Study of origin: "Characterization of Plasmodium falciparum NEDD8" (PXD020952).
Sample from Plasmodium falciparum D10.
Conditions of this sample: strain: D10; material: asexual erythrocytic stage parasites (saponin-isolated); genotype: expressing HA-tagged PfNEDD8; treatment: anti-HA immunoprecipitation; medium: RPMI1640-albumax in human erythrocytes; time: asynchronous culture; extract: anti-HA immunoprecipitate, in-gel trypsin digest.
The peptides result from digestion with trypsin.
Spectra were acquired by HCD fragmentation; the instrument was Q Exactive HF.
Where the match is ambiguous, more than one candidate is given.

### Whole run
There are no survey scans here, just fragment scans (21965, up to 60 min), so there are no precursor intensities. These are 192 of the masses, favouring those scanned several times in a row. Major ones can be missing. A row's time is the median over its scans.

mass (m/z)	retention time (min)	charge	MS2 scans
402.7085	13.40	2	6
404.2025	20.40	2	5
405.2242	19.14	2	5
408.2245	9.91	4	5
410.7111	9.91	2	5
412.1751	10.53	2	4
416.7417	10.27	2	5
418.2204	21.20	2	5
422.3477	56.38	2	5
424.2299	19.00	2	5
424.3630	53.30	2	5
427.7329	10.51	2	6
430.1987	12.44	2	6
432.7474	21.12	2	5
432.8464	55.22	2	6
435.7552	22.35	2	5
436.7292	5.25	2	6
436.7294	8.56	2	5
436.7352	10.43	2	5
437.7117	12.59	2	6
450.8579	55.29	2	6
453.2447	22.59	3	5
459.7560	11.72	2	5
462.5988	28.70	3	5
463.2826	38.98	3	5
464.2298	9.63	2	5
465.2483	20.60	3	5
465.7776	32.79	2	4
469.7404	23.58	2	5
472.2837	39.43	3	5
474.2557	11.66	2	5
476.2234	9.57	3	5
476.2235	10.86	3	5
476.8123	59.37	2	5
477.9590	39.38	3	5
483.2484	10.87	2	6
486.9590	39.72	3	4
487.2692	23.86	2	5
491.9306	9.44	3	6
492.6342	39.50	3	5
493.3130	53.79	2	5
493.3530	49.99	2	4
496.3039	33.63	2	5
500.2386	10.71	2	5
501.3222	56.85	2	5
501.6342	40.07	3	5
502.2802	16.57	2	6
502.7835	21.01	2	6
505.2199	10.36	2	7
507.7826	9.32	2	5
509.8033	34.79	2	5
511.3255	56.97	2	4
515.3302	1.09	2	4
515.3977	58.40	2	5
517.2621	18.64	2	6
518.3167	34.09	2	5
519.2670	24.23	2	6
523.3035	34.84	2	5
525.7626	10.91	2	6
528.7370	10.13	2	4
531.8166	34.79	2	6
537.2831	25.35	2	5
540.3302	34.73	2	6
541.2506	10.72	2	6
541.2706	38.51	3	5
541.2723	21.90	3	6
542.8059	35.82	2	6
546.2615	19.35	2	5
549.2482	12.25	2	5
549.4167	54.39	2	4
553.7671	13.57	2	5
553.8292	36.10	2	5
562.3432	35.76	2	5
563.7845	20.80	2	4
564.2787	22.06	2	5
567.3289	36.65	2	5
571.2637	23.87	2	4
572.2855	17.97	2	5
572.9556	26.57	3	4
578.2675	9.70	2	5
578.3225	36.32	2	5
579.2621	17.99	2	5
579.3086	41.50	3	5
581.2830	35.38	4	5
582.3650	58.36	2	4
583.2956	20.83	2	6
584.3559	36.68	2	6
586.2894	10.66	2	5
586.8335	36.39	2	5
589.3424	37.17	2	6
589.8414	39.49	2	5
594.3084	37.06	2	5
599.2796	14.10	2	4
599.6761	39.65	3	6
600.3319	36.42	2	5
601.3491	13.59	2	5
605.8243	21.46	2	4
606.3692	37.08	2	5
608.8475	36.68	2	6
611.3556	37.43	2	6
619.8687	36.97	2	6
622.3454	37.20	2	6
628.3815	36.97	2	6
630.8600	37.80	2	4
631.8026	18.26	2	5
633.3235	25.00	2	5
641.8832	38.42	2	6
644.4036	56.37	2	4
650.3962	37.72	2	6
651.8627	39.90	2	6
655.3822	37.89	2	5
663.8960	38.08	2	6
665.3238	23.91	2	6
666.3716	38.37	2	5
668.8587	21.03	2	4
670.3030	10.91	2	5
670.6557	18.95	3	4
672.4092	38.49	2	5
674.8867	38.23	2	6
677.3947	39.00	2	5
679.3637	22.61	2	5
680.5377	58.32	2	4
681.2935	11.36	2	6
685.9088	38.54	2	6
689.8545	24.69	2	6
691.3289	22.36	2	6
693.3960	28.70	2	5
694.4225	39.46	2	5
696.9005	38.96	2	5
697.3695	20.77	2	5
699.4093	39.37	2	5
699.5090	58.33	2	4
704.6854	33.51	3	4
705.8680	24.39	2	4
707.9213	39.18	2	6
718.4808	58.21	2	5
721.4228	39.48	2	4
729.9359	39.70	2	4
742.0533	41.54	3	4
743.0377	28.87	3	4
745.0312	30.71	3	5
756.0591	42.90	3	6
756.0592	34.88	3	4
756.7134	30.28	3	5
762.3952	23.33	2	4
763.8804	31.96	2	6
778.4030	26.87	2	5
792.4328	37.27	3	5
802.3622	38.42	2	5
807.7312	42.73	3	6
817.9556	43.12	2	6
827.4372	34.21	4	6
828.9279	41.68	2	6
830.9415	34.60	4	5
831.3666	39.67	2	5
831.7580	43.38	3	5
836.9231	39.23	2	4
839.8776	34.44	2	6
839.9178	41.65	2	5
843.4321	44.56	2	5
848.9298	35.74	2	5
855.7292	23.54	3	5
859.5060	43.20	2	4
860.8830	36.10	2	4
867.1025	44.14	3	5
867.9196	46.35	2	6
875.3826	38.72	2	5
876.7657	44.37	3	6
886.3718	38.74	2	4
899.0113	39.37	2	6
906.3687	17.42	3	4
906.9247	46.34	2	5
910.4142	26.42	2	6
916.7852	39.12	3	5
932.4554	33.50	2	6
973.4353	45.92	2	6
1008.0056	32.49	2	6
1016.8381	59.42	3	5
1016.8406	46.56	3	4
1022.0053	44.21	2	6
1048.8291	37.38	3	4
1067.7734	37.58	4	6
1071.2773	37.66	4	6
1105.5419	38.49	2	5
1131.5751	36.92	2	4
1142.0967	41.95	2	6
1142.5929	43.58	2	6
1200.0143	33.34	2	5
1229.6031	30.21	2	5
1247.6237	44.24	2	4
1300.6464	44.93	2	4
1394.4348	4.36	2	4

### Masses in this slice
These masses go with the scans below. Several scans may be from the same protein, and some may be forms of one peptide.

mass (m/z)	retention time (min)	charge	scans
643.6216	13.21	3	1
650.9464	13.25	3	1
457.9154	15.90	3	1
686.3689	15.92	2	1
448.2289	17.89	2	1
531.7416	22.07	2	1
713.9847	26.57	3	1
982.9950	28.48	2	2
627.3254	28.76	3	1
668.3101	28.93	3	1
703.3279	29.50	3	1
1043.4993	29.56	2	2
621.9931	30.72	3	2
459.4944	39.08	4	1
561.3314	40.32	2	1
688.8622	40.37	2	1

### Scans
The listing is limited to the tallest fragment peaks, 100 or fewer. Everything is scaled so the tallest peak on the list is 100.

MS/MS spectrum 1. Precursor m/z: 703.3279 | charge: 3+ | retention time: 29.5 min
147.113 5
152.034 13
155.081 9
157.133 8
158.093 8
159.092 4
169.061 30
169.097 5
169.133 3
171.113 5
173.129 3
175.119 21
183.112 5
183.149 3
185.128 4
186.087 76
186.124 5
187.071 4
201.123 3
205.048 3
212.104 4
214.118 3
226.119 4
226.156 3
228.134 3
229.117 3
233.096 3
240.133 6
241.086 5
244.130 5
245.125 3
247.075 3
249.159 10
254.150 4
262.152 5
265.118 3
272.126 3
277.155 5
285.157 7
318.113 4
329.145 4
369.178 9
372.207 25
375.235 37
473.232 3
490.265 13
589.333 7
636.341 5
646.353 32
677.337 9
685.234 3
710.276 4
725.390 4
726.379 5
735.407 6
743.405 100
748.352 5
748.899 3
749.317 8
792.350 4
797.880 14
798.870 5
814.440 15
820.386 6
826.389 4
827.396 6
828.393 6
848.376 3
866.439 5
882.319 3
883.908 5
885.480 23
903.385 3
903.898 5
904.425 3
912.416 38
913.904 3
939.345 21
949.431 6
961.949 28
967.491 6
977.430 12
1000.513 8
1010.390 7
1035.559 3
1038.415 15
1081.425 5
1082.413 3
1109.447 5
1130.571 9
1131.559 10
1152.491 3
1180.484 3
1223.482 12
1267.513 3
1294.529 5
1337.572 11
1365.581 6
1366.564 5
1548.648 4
Identified fragments: no assignments
Ranked matches: not identified

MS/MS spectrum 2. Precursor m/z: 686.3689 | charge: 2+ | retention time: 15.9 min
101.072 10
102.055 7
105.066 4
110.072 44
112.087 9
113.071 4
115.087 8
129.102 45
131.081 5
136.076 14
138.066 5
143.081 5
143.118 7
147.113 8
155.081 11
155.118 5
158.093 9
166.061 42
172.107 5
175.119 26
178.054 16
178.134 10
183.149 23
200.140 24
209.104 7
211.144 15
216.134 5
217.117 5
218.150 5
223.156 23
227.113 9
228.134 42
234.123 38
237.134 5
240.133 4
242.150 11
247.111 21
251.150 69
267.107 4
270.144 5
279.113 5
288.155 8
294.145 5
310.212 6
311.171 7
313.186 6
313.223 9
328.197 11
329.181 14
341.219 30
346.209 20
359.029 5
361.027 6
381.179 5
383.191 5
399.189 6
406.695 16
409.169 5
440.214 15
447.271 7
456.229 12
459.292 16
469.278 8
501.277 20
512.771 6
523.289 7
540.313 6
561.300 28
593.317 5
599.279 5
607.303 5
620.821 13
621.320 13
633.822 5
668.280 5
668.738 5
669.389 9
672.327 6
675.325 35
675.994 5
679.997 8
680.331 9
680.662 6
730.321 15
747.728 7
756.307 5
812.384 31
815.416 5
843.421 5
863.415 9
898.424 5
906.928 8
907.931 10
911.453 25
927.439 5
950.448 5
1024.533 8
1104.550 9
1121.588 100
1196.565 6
Identified fragments: 101.072: Q immonium; 110.072: H immonium; 112.087: R-NH3 immonium; 158.093: y1-NH3+; 175.119: y1+; 223.156: a2+; 251.150: b2+; 310.212: int PIV; 406.695: y6++; 447.271: int HPIV; 456.229: y7++; 501.277: y4+; 512.771: y8++; 561.300: y9++; 620.821: y10-H2O++; 621.320: y10-NH3++; 675.325: y5+; 812.384: y6+; 911.453: y7+; 1024.533: y8+; 1121.588: y9+
Ranked matches:
1. LHPIVHC[Propionamide]PTQR - high
Source protein: 60S ribosomal protein L13 (PF3D7_0814000, Q8IAX6)

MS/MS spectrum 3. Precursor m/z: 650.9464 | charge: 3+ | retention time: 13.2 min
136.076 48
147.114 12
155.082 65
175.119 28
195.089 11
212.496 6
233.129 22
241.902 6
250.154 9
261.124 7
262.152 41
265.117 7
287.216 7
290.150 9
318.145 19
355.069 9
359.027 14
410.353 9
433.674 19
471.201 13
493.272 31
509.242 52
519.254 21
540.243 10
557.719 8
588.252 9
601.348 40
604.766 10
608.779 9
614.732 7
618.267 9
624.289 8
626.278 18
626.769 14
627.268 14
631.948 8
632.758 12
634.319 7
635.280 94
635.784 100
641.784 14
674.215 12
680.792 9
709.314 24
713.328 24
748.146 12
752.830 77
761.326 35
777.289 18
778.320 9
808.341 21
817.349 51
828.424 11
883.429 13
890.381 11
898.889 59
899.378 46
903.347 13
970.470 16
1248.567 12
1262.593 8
Identified fragments: no assignments
Ranked matches: no reliable match

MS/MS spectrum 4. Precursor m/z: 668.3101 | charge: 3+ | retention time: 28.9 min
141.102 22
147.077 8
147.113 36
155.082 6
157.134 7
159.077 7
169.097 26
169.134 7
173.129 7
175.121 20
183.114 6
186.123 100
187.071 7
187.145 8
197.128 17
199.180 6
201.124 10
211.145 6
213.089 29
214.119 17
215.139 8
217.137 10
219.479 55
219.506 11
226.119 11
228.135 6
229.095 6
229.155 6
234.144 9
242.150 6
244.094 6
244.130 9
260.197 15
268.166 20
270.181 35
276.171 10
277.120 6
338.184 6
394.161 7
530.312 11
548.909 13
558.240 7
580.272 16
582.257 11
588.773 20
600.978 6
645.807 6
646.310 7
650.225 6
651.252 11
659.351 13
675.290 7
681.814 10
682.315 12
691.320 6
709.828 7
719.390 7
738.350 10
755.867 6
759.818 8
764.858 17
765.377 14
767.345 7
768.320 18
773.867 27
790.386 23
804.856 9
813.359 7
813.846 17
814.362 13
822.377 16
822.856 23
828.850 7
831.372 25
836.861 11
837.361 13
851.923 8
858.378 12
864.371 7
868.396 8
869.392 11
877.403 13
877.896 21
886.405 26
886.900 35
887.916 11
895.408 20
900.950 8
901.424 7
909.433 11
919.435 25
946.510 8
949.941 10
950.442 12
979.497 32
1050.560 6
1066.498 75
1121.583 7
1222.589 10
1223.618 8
Identified fragments: 147.113: y1+; 186.123: a2+; 214.119: b2+; 260.197: y2+; 580.272: y10-NH3++; 588.773: y10++; 675.290: b12++; 681.814: y12++; 682.315: y12++ iso1; 738.350: y13++; 759.818: b14-NH3++; 764.858: y14-H2O++; 768.320: b14++; 773.867: y14++; 822.377: y15-H2O++; 822.856: y15-NH3++; 831.372: y15++; 836.861: b15++; 837.361: b15++ iso1; 886.405: y16-H2O++; 886.900: y16-NH3++; 895.408: y16++
Ranked matches:
1. NVQDAIADAEQRGEHALK, carrying a calcium ion in place of two protons (+37.947 Da) at an undetermined site - high

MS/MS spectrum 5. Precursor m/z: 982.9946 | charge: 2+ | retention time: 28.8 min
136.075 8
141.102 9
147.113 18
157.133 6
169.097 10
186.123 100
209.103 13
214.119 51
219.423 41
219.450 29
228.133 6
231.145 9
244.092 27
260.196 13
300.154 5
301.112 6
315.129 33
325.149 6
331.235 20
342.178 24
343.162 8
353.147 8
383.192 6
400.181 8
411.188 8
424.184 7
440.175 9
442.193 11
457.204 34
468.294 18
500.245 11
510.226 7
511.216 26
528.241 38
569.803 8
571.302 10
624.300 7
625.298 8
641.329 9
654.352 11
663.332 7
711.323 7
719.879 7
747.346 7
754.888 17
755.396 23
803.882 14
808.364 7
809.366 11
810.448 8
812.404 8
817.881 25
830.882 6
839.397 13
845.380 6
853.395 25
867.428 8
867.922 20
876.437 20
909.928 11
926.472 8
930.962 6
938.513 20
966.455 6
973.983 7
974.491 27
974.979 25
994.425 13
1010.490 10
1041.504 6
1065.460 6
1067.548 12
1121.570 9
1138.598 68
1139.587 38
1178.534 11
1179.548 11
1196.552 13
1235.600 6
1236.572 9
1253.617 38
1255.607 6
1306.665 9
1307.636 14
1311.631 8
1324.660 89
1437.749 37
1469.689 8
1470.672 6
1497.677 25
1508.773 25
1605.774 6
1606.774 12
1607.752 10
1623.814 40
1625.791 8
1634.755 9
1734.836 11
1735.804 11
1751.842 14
Compared with scan 4, the neutral mass is about 37.93 Da lighter. The peaks in common include scan 4's b2+, y1+ and y2+. Shifted by that mass, divided by the ion's charge: that scan's b15++ to 817.881, y10++ to 569.803, y14++ to 754.888, y15++ to 812.404, y16++ to 876.437.
Identified fragments: 147.113: y1+; 186.123: a2+; 209.103: int HA; 214.119: b2+; 228.133: int VQ; 244.092: int QD; 260.196: y2+; 300.154: int DAI; 315.129: int QDA; 325.149: b3-NH3+; 331.235: y3+; 342.178: b3+; 343.162: int VQD; 440.175: b4-NH3+; 457.204: b4+; 468.294: y4+; 500.245: a5+; 510.226: b5-H2O+; 511.216: b5-NH3+; 528.241: b5+; 569.803: y10++; 624.300: b6-NH3+; 641.329: b6+; 654.352: y6+; 754.888: y14++; 803.882: y15-NH3++; 809.366: b8-H2O+; 810.448: y7+; 812.404: y15++; 817.881: b15++; 853.395: b16++; 867.428: y16-H2O++; 867.922: y16-NH3++; 876.437: y16++; 909.928: b17++; 938.513: y8+; 973.983: precursor-H2O++; 974.491: precursor-NH3++; 1067.548: y9+; 1121.570: y10-NH3+; 1138.598: y10+; 1235.600: y11-H2O+; 1253.617: y11+; 1306.665: y12-H2O+; 1307.636: y12-NH3+; 1311.631: b12+; 1324.660: y12+; 1437.749: y13+; 1469.689: a14+; 1497.677: b14+; 1508.773: y14+; 1605.774: y15-H2O+; 1606.774: y15-NH3+; 1623.814: y15+; 1634.755: b15+; 1734.836: y16-NH3+; 1751.842: y16+
Ranked matches:
1. NVQDAIADAEQRGEHALK - very high

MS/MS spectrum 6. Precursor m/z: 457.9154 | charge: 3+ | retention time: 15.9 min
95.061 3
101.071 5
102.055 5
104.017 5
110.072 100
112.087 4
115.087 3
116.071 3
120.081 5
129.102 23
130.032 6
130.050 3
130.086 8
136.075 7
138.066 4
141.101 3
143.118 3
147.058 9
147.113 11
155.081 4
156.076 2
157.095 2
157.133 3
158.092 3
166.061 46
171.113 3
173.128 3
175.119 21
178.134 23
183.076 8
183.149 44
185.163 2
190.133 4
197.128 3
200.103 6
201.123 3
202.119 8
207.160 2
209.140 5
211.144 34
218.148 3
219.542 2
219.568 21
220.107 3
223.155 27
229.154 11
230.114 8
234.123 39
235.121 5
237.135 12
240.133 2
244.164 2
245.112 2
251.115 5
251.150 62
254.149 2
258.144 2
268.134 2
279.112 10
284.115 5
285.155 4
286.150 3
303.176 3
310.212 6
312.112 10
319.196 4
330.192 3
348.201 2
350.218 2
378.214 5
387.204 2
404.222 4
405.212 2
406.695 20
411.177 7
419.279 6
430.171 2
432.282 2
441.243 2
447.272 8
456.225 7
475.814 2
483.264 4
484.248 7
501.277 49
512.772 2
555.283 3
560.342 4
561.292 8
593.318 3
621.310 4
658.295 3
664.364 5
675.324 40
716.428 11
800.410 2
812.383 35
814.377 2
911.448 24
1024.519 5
Same neutral mass as scan 2, in a different charge state and at about the same time. The peaks in common include that scan's y5+, y6+, y6++, y7+, y7++, y8+, y8++ and y9++.
Identified fragments: 101.071: Q immonium; 110.072: H immonium; 112.087: R-NH3 immonium; 158.092: y1-NH3+; 175.119: y1+; 183.149: int PI-CO; 202.119: int TQ-CO; 209.140: int VH-CO; 211.144: int PI; 223.155: a2+; 230.114: int TQ; 235.121: int HP; 237.135: int VH; 251.150: b2+; 284.115: int HC[Propionamide]-CO; 286.150: y2-NH3+; 303.176: y2+; 310.212: int PIV; 312.112: int HC[Propionamide]; 330.192: b3-H2O+; 348.201: b3+; 350.218: int IVH; 387.204: y3-NH3+; 404.222: y3+; 406.695: y6++; 411.177: int VHC[Propionamide]; 447.272: int HPIV; 456.225: y7++; 483.264: y4-H2O+; 484.248: y4-NH3+; 501.277: y4+; 512.772: y8++; 561.292: y9++; 621.310: y10-NH3++; 658.295: y5-NH3+; 675.324: y5+; 812.383: y6+; 911.448: y7+; 1024.519: y8+
Ranked matches:
1. LHPIVHC[Propionamide]PTQR - moderate
Source protein: 60S ribosomal protein L13 (PF3D7_0814000, Q8IAX6), if the peptide is right

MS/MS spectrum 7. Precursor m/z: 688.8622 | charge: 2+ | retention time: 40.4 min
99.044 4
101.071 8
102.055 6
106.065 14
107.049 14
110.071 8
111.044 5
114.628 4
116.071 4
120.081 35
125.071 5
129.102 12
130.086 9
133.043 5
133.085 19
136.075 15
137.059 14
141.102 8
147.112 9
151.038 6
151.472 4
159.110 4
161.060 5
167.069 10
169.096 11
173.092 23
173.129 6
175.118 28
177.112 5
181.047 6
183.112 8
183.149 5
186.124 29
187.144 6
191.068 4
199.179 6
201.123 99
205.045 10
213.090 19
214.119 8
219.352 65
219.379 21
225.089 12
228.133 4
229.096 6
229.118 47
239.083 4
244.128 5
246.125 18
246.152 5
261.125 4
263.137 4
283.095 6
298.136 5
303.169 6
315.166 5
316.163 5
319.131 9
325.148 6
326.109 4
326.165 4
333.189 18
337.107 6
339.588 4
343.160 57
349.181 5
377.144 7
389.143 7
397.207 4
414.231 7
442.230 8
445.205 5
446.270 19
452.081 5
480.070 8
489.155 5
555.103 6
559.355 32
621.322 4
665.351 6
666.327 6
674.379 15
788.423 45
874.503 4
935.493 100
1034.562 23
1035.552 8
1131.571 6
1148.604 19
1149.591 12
Identified fragments: 120.081: F immonium; 175.118: y1+; 186.124: int NV-CO; 201.123: a2+; 214.119: int NV; 228.133: int LN; 229.118: b2+; 246.152: y2+; 315.166: a3+; 316.163: y3-NH3+; 325.148: b3-H2O+; 333.189: y3+; 343.160: b3+; 377.144: int FND; 414.231: a4+; 442.230: b4+; 446.270: y4+; 559.355: y5+; 674.379: y6+; 788.423: y7+; 935.493: y8+; 1034.562: y9+; 1131.571: b10+; 1148.604: y10+
Ranked matches:
1. DLNVFNDILSAR - very high
Source protein: non-specific serine/threonine protein kinase (PF3D7_1016400, Q8IJN3)

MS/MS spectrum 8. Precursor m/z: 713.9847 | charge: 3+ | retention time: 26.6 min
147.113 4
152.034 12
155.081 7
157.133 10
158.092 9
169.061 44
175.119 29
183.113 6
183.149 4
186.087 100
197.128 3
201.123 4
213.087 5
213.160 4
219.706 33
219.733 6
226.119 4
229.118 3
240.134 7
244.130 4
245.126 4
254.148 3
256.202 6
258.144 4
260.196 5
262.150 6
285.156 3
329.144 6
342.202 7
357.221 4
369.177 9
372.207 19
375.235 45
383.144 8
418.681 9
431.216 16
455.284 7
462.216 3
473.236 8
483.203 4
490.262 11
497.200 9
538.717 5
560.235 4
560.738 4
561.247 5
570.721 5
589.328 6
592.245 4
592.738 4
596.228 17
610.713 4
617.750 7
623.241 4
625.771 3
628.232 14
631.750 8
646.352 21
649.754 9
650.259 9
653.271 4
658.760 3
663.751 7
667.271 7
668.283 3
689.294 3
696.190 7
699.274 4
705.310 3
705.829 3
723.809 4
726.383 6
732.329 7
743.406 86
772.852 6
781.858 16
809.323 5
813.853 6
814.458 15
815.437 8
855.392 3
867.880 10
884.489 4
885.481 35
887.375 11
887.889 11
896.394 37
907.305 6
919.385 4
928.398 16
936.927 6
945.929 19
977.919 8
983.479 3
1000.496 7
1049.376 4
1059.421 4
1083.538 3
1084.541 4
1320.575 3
Identified fragments: 155.081: int PG; 158.092: a2+; 169.061: b2-NH3+; 175.119: y1+; 183.113: int LS-H2O; 186.087: b2+; 201.123: int LS; 226.119: int APG; 229.118: int DL; 240.134: int AAP; 245.126: y2-NH3+; 254.148: int PGV; 262.150: y2+; 285.156: b3+; 329.144: int DVN; 357.221: y3-H2O+; 369.177: int PGVD; 372.207: y7++; 375.235: y3+; 473.236: y4-NH3+; 490.262: y4+; 497.200: b6-NH3+; 589.328: y5+; 646.352: y6+; 726.383: y7-NH3+; 743.406: y7+; 885.481: y9+; 896.394: y18-CH4SO++; 919.385: y18-H2O++; 928.398: y18++; 983.479: y10-NH3+; 1000.496: y10+; 1083.538: y11-CH4SO+; 1084.541: y11-CH4SO+ iso1
Ranked matches:
1. GQVGGDVNVEM[Oxidation]DAAPGVDLSR, carrying a potassium ion in place of a proton (+37.956 Da) at an undetermined site - high

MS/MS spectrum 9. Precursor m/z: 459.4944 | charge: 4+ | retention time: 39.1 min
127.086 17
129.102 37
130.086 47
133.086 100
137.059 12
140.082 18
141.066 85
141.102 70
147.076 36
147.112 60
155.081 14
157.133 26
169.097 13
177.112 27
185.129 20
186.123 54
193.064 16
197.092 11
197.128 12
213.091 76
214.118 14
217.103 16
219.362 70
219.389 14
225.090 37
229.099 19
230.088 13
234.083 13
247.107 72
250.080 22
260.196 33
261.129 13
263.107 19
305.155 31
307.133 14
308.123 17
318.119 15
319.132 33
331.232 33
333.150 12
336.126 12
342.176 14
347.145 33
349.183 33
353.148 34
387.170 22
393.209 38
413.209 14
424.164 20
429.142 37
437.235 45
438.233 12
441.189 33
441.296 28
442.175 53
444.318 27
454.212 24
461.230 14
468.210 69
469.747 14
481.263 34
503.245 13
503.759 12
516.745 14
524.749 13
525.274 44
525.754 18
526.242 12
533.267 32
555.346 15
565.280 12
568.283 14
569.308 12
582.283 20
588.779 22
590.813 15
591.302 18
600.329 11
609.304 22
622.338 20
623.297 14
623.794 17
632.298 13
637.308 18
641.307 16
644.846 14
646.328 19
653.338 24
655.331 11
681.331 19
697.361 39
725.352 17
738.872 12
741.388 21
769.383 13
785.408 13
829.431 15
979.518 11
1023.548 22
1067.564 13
Identified fragments: no assignments
Ranked matches: no confident match

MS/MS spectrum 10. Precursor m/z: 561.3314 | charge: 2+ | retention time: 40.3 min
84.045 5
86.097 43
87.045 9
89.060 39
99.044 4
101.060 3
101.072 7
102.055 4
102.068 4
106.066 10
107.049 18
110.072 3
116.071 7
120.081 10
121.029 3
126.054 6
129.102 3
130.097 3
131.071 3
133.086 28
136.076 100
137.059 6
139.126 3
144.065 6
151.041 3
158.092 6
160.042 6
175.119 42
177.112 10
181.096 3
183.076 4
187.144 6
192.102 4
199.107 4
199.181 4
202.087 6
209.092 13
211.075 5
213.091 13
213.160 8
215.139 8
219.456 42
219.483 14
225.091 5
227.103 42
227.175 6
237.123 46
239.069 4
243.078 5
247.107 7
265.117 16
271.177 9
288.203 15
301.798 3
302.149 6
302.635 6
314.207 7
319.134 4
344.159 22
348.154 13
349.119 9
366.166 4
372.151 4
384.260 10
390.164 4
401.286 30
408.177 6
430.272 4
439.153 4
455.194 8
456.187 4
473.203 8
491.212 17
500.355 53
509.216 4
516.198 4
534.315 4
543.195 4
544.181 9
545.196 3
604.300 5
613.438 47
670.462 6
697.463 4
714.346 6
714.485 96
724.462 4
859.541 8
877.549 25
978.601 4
Identified fragments: 86.097: L/I immonium; 116.071: a1+; 136.076: Y immonium; 144.065: b1+; 158.092: y1-NH3+; 175.119: y1+; 187.144: int TL-CO; 199.181: int LL-CO; 213.160: int LV; 215.139: int TL; 227.103: b2-H2O+; 227.175: int LL; 237.123: int TY-CO; 247.107: int TY-H2O; 265.117: int TY; 271.177: y2-NH3+; 288.203: y2+; 314.207: int TLV; 348.154: int TYT-H2O; 366.166: int TYT; 384.260: y3-NH3+; 390.164: b3-H2O+; 401.286: y3+; 408.177: b3+; 430.272: y7-H2O++; 491.212: b4-H2O+; 500.355: y4+; 604.300: b5-H2O+; 613.438: y5+; 697.463: y6-NH3+; 714.485: y6+; 859.541: y7-H2O+; 877.549: y7+; 978.601: y8+
Ranked matches:
1. [Acetyl]-TTYTLVLLR - very high
Source protein: Phosphoglycerate mutase (PF3D7_1120100, Q8IIG6)

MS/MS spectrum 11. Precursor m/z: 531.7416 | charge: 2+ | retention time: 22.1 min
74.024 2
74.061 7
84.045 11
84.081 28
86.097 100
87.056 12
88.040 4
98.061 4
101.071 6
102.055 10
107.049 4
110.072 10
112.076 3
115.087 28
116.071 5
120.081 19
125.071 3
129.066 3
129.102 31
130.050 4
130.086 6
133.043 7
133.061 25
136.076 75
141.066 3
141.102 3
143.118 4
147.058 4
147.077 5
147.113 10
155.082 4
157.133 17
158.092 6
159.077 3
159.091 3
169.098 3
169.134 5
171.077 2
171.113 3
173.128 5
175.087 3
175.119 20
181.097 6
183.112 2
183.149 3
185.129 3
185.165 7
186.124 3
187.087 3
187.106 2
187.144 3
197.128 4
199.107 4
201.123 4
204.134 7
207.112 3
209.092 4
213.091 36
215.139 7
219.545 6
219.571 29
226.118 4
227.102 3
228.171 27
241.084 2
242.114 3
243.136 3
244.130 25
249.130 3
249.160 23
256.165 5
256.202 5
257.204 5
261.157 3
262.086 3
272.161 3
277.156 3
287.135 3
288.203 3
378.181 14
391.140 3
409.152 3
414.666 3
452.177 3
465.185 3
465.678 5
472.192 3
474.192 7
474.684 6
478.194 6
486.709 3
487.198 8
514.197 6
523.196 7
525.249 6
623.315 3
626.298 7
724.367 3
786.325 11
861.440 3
Identified fragments: 74.061: T immonium; 84.081: K-NH3 immonium; 86.097: L/I immonium; 120.081: F immonium; 129.102: y1-H2O+; 130.086: y1-NH3+; 133.043: C(cam) immonium; 136.076: Y immonium; 147.113: y1+; 186.124: y2-H2O+; 187.106: y2-NH3+; 204.134: y2+; 249.160: a2+; 277.156: b2+; 378.181: y3+; 409.152: int C[Carbamidomethyl]TF; 525.249: y4+; 626.298: y5+; 786.325: y6+
Ranked matches:
1. YLC[Carbamidomethyl]TFC[Propionamide]GK - moderate
Source protein: Large ribosomal subunit protein eL43 (RPL37A, O96184), if the peptide is right

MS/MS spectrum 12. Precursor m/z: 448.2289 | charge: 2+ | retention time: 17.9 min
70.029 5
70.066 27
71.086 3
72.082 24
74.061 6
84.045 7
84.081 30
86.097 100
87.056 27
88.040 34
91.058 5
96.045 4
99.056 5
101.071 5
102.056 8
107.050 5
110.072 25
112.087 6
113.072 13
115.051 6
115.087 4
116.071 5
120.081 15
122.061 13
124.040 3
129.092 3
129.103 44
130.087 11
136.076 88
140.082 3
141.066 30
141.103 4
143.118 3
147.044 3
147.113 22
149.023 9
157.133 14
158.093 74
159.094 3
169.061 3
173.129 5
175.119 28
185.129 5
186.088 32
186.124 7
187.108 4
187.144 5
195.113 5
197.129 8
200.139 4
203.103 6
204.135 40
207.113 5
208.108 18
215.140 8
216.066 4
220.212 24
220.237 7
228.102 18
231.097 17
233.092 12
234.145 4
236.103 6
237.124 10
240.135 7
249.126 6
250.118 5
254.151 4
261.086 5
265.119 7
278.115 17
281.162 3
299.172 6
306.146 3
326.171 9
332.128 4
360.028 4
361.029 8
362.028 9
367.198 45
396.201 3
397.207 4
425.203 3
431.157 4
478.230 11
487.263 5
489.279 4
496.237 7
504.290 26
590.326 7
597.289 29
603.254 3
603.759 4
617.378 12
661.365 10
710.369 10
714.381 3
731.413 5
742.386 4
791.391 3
Identified fragments: 74.061: T immonium; 84.045: E-H2O immonium; 84.081: K-NH3 immonium; 86.097: L/I immonium; 87.056: a1+; 102.056: E immonium; 129.103: y1-H2O+; 130.087: y1-NH3+; 136.076: Y immonium; 147.113: y1+; 158.093: a2+; 159.094: a2+ iso1; 169.061: b2-NH3+; 186.088: b2+; 186.124: y2-H2O+; 187.108: y2-NH3+; 204.135: y2+; 281.162: b3-H2O+; 299.172: b3+; 367.198: y3+; 478.230: y4-H2O+; 496.237: y4+; 597.289: y5+; 710.369: y6+
Ranked matches:
1. NALTEYGK - very high
Source protein: Protein SDA1, putative (PF3D7_0716100, Q8IBT9)

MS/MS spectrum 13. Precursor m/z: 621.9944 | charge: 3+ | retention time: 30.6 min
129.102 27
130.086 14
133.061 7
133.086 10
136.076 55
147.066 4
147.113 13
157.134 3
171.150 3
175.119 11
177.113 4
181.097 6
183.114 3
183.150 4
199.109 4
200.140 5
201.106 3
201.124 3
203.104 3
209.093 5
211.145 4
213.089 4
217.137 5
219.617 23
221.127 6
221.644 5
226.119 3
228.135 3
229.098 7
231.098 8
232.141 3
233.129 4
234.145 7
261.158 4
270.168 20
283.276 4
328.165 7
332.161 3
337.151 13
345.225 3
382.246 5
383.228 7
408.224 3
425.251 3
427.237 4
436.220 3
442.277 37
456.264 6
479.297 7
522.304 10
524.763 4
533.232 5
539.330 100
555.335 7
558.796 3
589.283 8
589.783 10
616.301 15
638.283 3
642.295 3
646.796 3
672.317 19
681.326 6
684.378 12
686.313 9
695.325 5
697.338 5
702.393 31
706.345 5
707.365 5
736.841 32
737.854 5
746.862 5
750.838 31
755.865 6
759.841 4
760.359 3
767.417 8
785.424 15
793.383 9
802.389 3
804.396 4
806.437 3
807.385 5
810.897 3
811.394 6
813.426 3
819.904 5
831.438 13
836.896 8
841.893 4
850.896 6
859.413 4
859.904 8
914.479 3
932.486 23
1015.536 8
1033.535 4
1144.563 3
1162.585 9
Identified fragments: 136.076: Y immonium; 175.119: y1+; 183.150: int PL-CO; 201.106: int PM-CO; 203.104: int ET-CO; 211.145: int PL; 213.089: int ET-H2O; 221.644: y4++; 229.098: int PM; 231.098: int ET; 232.141: y2+; 270.168: y5++; 345.225: y3+; 425.251: y4-NH3+; 427.237: int PMVV; 442.277: y4+; 456.264: b4+; 522.304: y5-NH3+; 539.330: y5+; 555.335: b5+; 684.378: b6+; 702.393: y6+; 767.417: b7-H2O+; 785.424: b7+; 811.394: y14-NH3++; 813.426: y7-H2O+; 819.904: y14++; 831.438: y7+; 914.479: b8-H2O+; 932.486: b8+; 1015.536: b9-H2O+; 1033.535: b9+; 1144.563: b10-H2O+; 1162.585: b10+
Ranked matches:
1. KPMVVETFTEYPPLGR - very high
Source protein: Elongation factor 1-alpha (A0A2P1JI60)

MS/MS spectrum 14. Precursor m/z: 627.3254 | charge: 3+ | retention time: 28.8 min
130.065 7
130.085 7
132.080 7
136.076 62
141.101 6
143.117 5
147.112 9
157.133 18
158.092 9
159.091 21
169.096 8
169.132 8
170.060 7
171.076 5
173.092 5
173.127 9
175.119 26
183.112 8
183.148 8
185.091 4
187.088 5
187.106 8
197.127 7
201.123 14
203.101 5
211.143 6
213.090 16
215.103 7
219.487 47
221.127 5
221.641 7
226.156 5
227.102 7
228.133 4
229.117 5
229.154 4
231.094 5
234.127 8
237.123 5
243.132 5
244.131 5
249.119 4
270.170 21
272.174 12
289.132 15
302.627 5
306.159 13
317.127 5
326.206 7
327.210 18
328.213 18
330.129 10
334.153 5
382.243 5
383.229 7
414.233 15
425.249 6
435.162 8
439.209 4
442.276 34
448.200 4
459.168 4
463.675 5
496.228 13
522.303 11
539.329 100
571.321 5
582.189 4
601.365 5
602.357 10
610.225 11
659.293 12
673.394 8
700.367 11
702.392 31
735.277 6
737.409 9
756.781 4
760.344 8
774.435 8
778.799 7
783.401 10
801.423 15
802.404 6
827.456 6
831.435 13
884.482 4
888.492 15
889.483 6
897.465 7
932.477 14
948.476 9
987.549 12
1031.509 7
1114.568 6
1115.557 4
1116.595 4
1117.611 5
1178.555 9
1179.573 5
Against scan 13, the neutral mass is about 15.99 Da heavier. Recurring here: that scan's y1+, y4+, y4++, y5+, y5++, y6+ and y7+. Shifted by that mass: that scan's b5+ to 571.321, b6+ to 700.367, b7+ to 801.423, b8+ to 948.476, b10+ to 1178.555.
Identified fragments: 136.076: Y immonium; 158.092: y1-NH3+; 175.119: y1+; 221.641: y4++; 226.156: b2+; 270.170: y5++; 425.249: y4-NH3+; 442.276: y4+; 522.303: y5-NH3+; 539.329: y5+; 571.321: b5+; 700.367: b6+; 702.392: y6+; 783.401: b7-H2O+; 801.423: b7+; 831.435: y7+; 884.482: b8-CH4SO+; 932.477: y8+; 948.476: b8+; 1031.509: b9-H2O+; 1114.568: b10-CH4SO+; 1178.555: b10+
Ranked matches:
1. KPM[Oxidation]VVETFTEYPPLGR - very high
Source protein: Elongation factor 1-alpha (A0A2P1JI60)

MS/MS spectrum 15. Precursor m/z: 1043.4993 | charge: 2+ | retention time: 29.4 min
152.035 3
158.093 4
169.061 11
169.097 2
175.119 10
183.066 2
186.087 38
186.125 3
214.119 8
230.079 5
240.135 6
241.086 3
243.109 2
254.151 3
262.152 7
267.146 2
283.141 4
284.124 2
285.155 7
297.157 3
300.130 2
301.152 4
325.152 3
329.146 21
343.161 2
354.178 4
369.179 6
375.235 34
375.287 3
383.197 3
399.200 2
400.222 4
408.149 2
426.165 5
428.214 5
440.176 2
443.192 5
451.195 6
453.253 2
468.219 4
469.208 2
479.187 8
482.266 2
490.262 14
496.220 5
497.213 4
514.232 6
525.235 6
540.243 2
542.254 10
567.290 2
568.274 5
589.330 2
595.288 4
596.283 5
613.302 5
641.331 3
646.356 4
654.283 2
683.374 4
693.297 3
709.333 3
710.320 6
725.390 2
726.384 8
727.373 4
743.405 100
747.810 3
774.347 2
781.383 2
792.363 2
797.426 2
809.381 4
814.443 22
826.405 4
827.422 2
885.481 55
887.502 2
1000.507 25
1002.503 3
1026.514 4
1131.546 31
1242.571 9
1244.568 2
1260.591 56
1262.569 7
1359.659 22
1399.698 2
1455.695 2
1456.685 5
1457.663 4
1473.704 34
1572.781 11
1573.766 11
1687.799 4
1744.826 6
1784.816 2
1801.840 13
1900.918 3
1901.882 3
Compared with scan 8, the neutral mass is about 53.95 Da lighter. Shared peaks include scan 8's y2+, y3+, y4+, y5+, y6+, y7+, y9+ and y10+.
Identified fragments: 158.093: a2+; 169.061: b2-NH3+; 169.097: int AP; 175.119: y1+; 186.087: b2+; 186.125: int VN-CO; 214.119: int VN; 230.079: int GGD; 240.135: int AAP; 254.151: int PGV; 262.152: y2+; 267.146: b3-H2O+; 285.155: b3+; 297.157: int AAPG; 325.152: b4-NH3+; 329.146: int DVN; 343.161: int NVE; 369.179: int PGVD; 375.235: y3+; 399.200: b5+; 428.214: int DVNV; 490.262: y4+; 496.220: b6-H2O+; 514.232: b6+; 589.330: y5+; 595.288: b7-H2O+; 613.302: b7+; 646.356: y6+; 709.333: b8-H2O+; 725.390: y7-H2O+; 726.384: y7-NH3+; 743.405: y7+; 809.381: b9-NH3+; 814.443: y8+; 826.405: b9+; 885.481: y9+; 1000.507: y10+; 1131.546: y11+; 1242.571: y12-H2O+; 1260.591: y12+; 1359.659: y13+; 1455.695: y14-H2O+; 1456.685: y14-NH3+; 1473.704: y14+; 1572.781: y15+; 1687.799: y16+; 1744.826: y17+; 1784.816: y18-NH3+; 1801.840: y18+; 1900.918: y19+
Ranked matches:
1. GQVGGDVNVEMDAAPGVDLSR - very high

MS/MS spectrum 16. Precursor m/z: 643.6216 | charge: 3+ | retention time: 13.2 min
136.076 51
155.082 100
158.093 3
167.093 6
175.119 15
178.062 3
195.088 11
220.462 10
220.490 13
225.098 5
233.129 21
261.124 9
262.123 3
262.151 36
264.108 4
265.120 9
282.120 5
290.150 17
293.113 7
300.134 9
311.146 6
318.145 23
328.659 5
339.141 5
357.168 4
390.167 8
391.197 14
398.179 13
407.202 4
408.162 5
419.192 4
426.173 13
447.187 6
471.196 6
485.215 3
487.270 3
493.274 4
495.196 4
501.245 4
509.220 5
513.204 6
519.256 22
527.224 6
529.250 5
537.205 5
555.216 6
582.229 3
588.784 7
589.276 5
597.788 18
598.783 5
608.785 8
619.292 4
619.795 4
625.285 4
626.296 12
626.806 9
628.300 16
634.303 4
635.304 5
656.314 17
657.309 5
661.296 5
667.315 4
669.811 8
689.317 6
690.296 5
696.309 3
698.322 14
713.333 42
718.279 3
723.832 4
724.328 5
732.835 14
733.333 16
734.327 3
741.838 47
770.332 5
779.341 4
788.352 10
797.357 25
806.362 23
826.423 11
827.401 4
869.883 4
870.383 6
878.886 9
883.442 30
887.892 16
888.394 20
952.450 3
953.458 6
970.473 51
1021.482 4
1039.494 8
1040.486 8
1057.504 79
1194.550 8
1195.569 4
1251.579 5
Identified fragments: 136.076: Y immonium; 155.082: b2+; 158.093: y1-NH3+; 167.093: int GH-CO; 175.119: y1+; 195.088: int GH; 225.098: int HS; 233.129: int PY-CO; 261.124: int PY; 262.151: y2+; 264.108: int SGH-H2O; 265.120: int YE-CO; 282.120: int SGH; 290.150: a3+; 293.113: int YE; 300.134: b3-H2O+; 318.145: b3+; 328.659: y5++; 339.141: int GSGH; 357.168: y6++; 390.167: int PYE; 391.197: y3+; 419.192: a4+; 447.187: b4+; 471.196: b10-H2O++; 501.245: y4-H2O+; 519.256: y4+; 529.250: y10++; 588.784: y11-H2O++; 589.276: y11-NH3++; 597.788: y11++; 626.296: y12++; 656.314: y5+; 661.296: y13-NH3++; 669.811: y13++; 689.317: y14-H2O++; 696.309: y6-NH3+; 698.322: y14++; 713.333: y6+; 732.835: y15-H2O++; 733.333: y15-NH3++; 741.838: y15++; 797.357: y16-H2O++; 806.362: y16++; 826.423: y7+; 878.886: y17-H2O++; 883.442: y8+; 887.892: y17++; 888.394: y17++ iso1; 970.473: y9+; 1039.494: y10-H2O+; 1040.486: y10-NH3+; 1057.504: y10+; 1194.550: y11+; 1251.579: y12+
Ranked matches:
1. GPYESGSGHSSGLGHQESR - very high

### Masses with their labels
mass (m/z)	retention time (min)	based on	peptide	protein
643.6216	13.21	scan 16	GPYESGSGHSSGLGHQESR	-
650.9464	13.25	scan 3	unknown	-
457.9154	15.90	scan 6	LHPIVHC[Propionamide]PTQR (uncertain)	60S ribosomal protein L13 (Q8IAX6), if the peptide is right
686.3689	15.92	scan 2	LHPIVHC[Propionamide]PTQR	60S ribosomal protein L13 (Q8IAX6)
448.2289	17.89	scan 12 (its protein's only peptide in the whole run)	NALTEYGK	Protein SDA1, putative (Q8IBT9) (rests on one peptide)
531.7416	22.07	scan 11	YLC[Carbamidomethyl]TFC[Propionamide]GK (uncertain)	RPL37A, if the peptide is right
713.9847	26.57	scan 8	GQVGGDVNVEM[Oxidation]DAAPGVDLSR with a potassium ion in place of a proton (+37.956 Da) (unlocalised)	-
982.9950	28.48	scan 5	NVQDAIADAEQRGEHALK	-
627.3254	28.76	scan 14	KPM[Oxidation]VVETFTEYPPLGR	Elongation factor 1-alpha (A0A2P1JI60)
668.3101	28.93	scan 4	NVQDAIADAEQRGEHALK plus a calcium ion in place of two protons (+37.947 Da), site not determined	-
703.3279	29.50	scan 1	unknown	-
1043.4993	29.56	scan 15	GQVGGDVNVEMDAAPGVDLSR	-
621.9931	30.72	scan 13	KPMVVETFTEYPPLGR	Elongation factor 1-alpha (A0A2P1JI60)
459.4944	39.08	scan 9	unknown	-
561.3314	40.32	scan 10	[Acetyl]-TTYTLVLLR	Phosphoglycerate mutase (Q8IIG6)
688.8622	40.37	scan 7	DLNVFNDILSAR	non-specific serine/threonine protein kinase (Q8IJN3)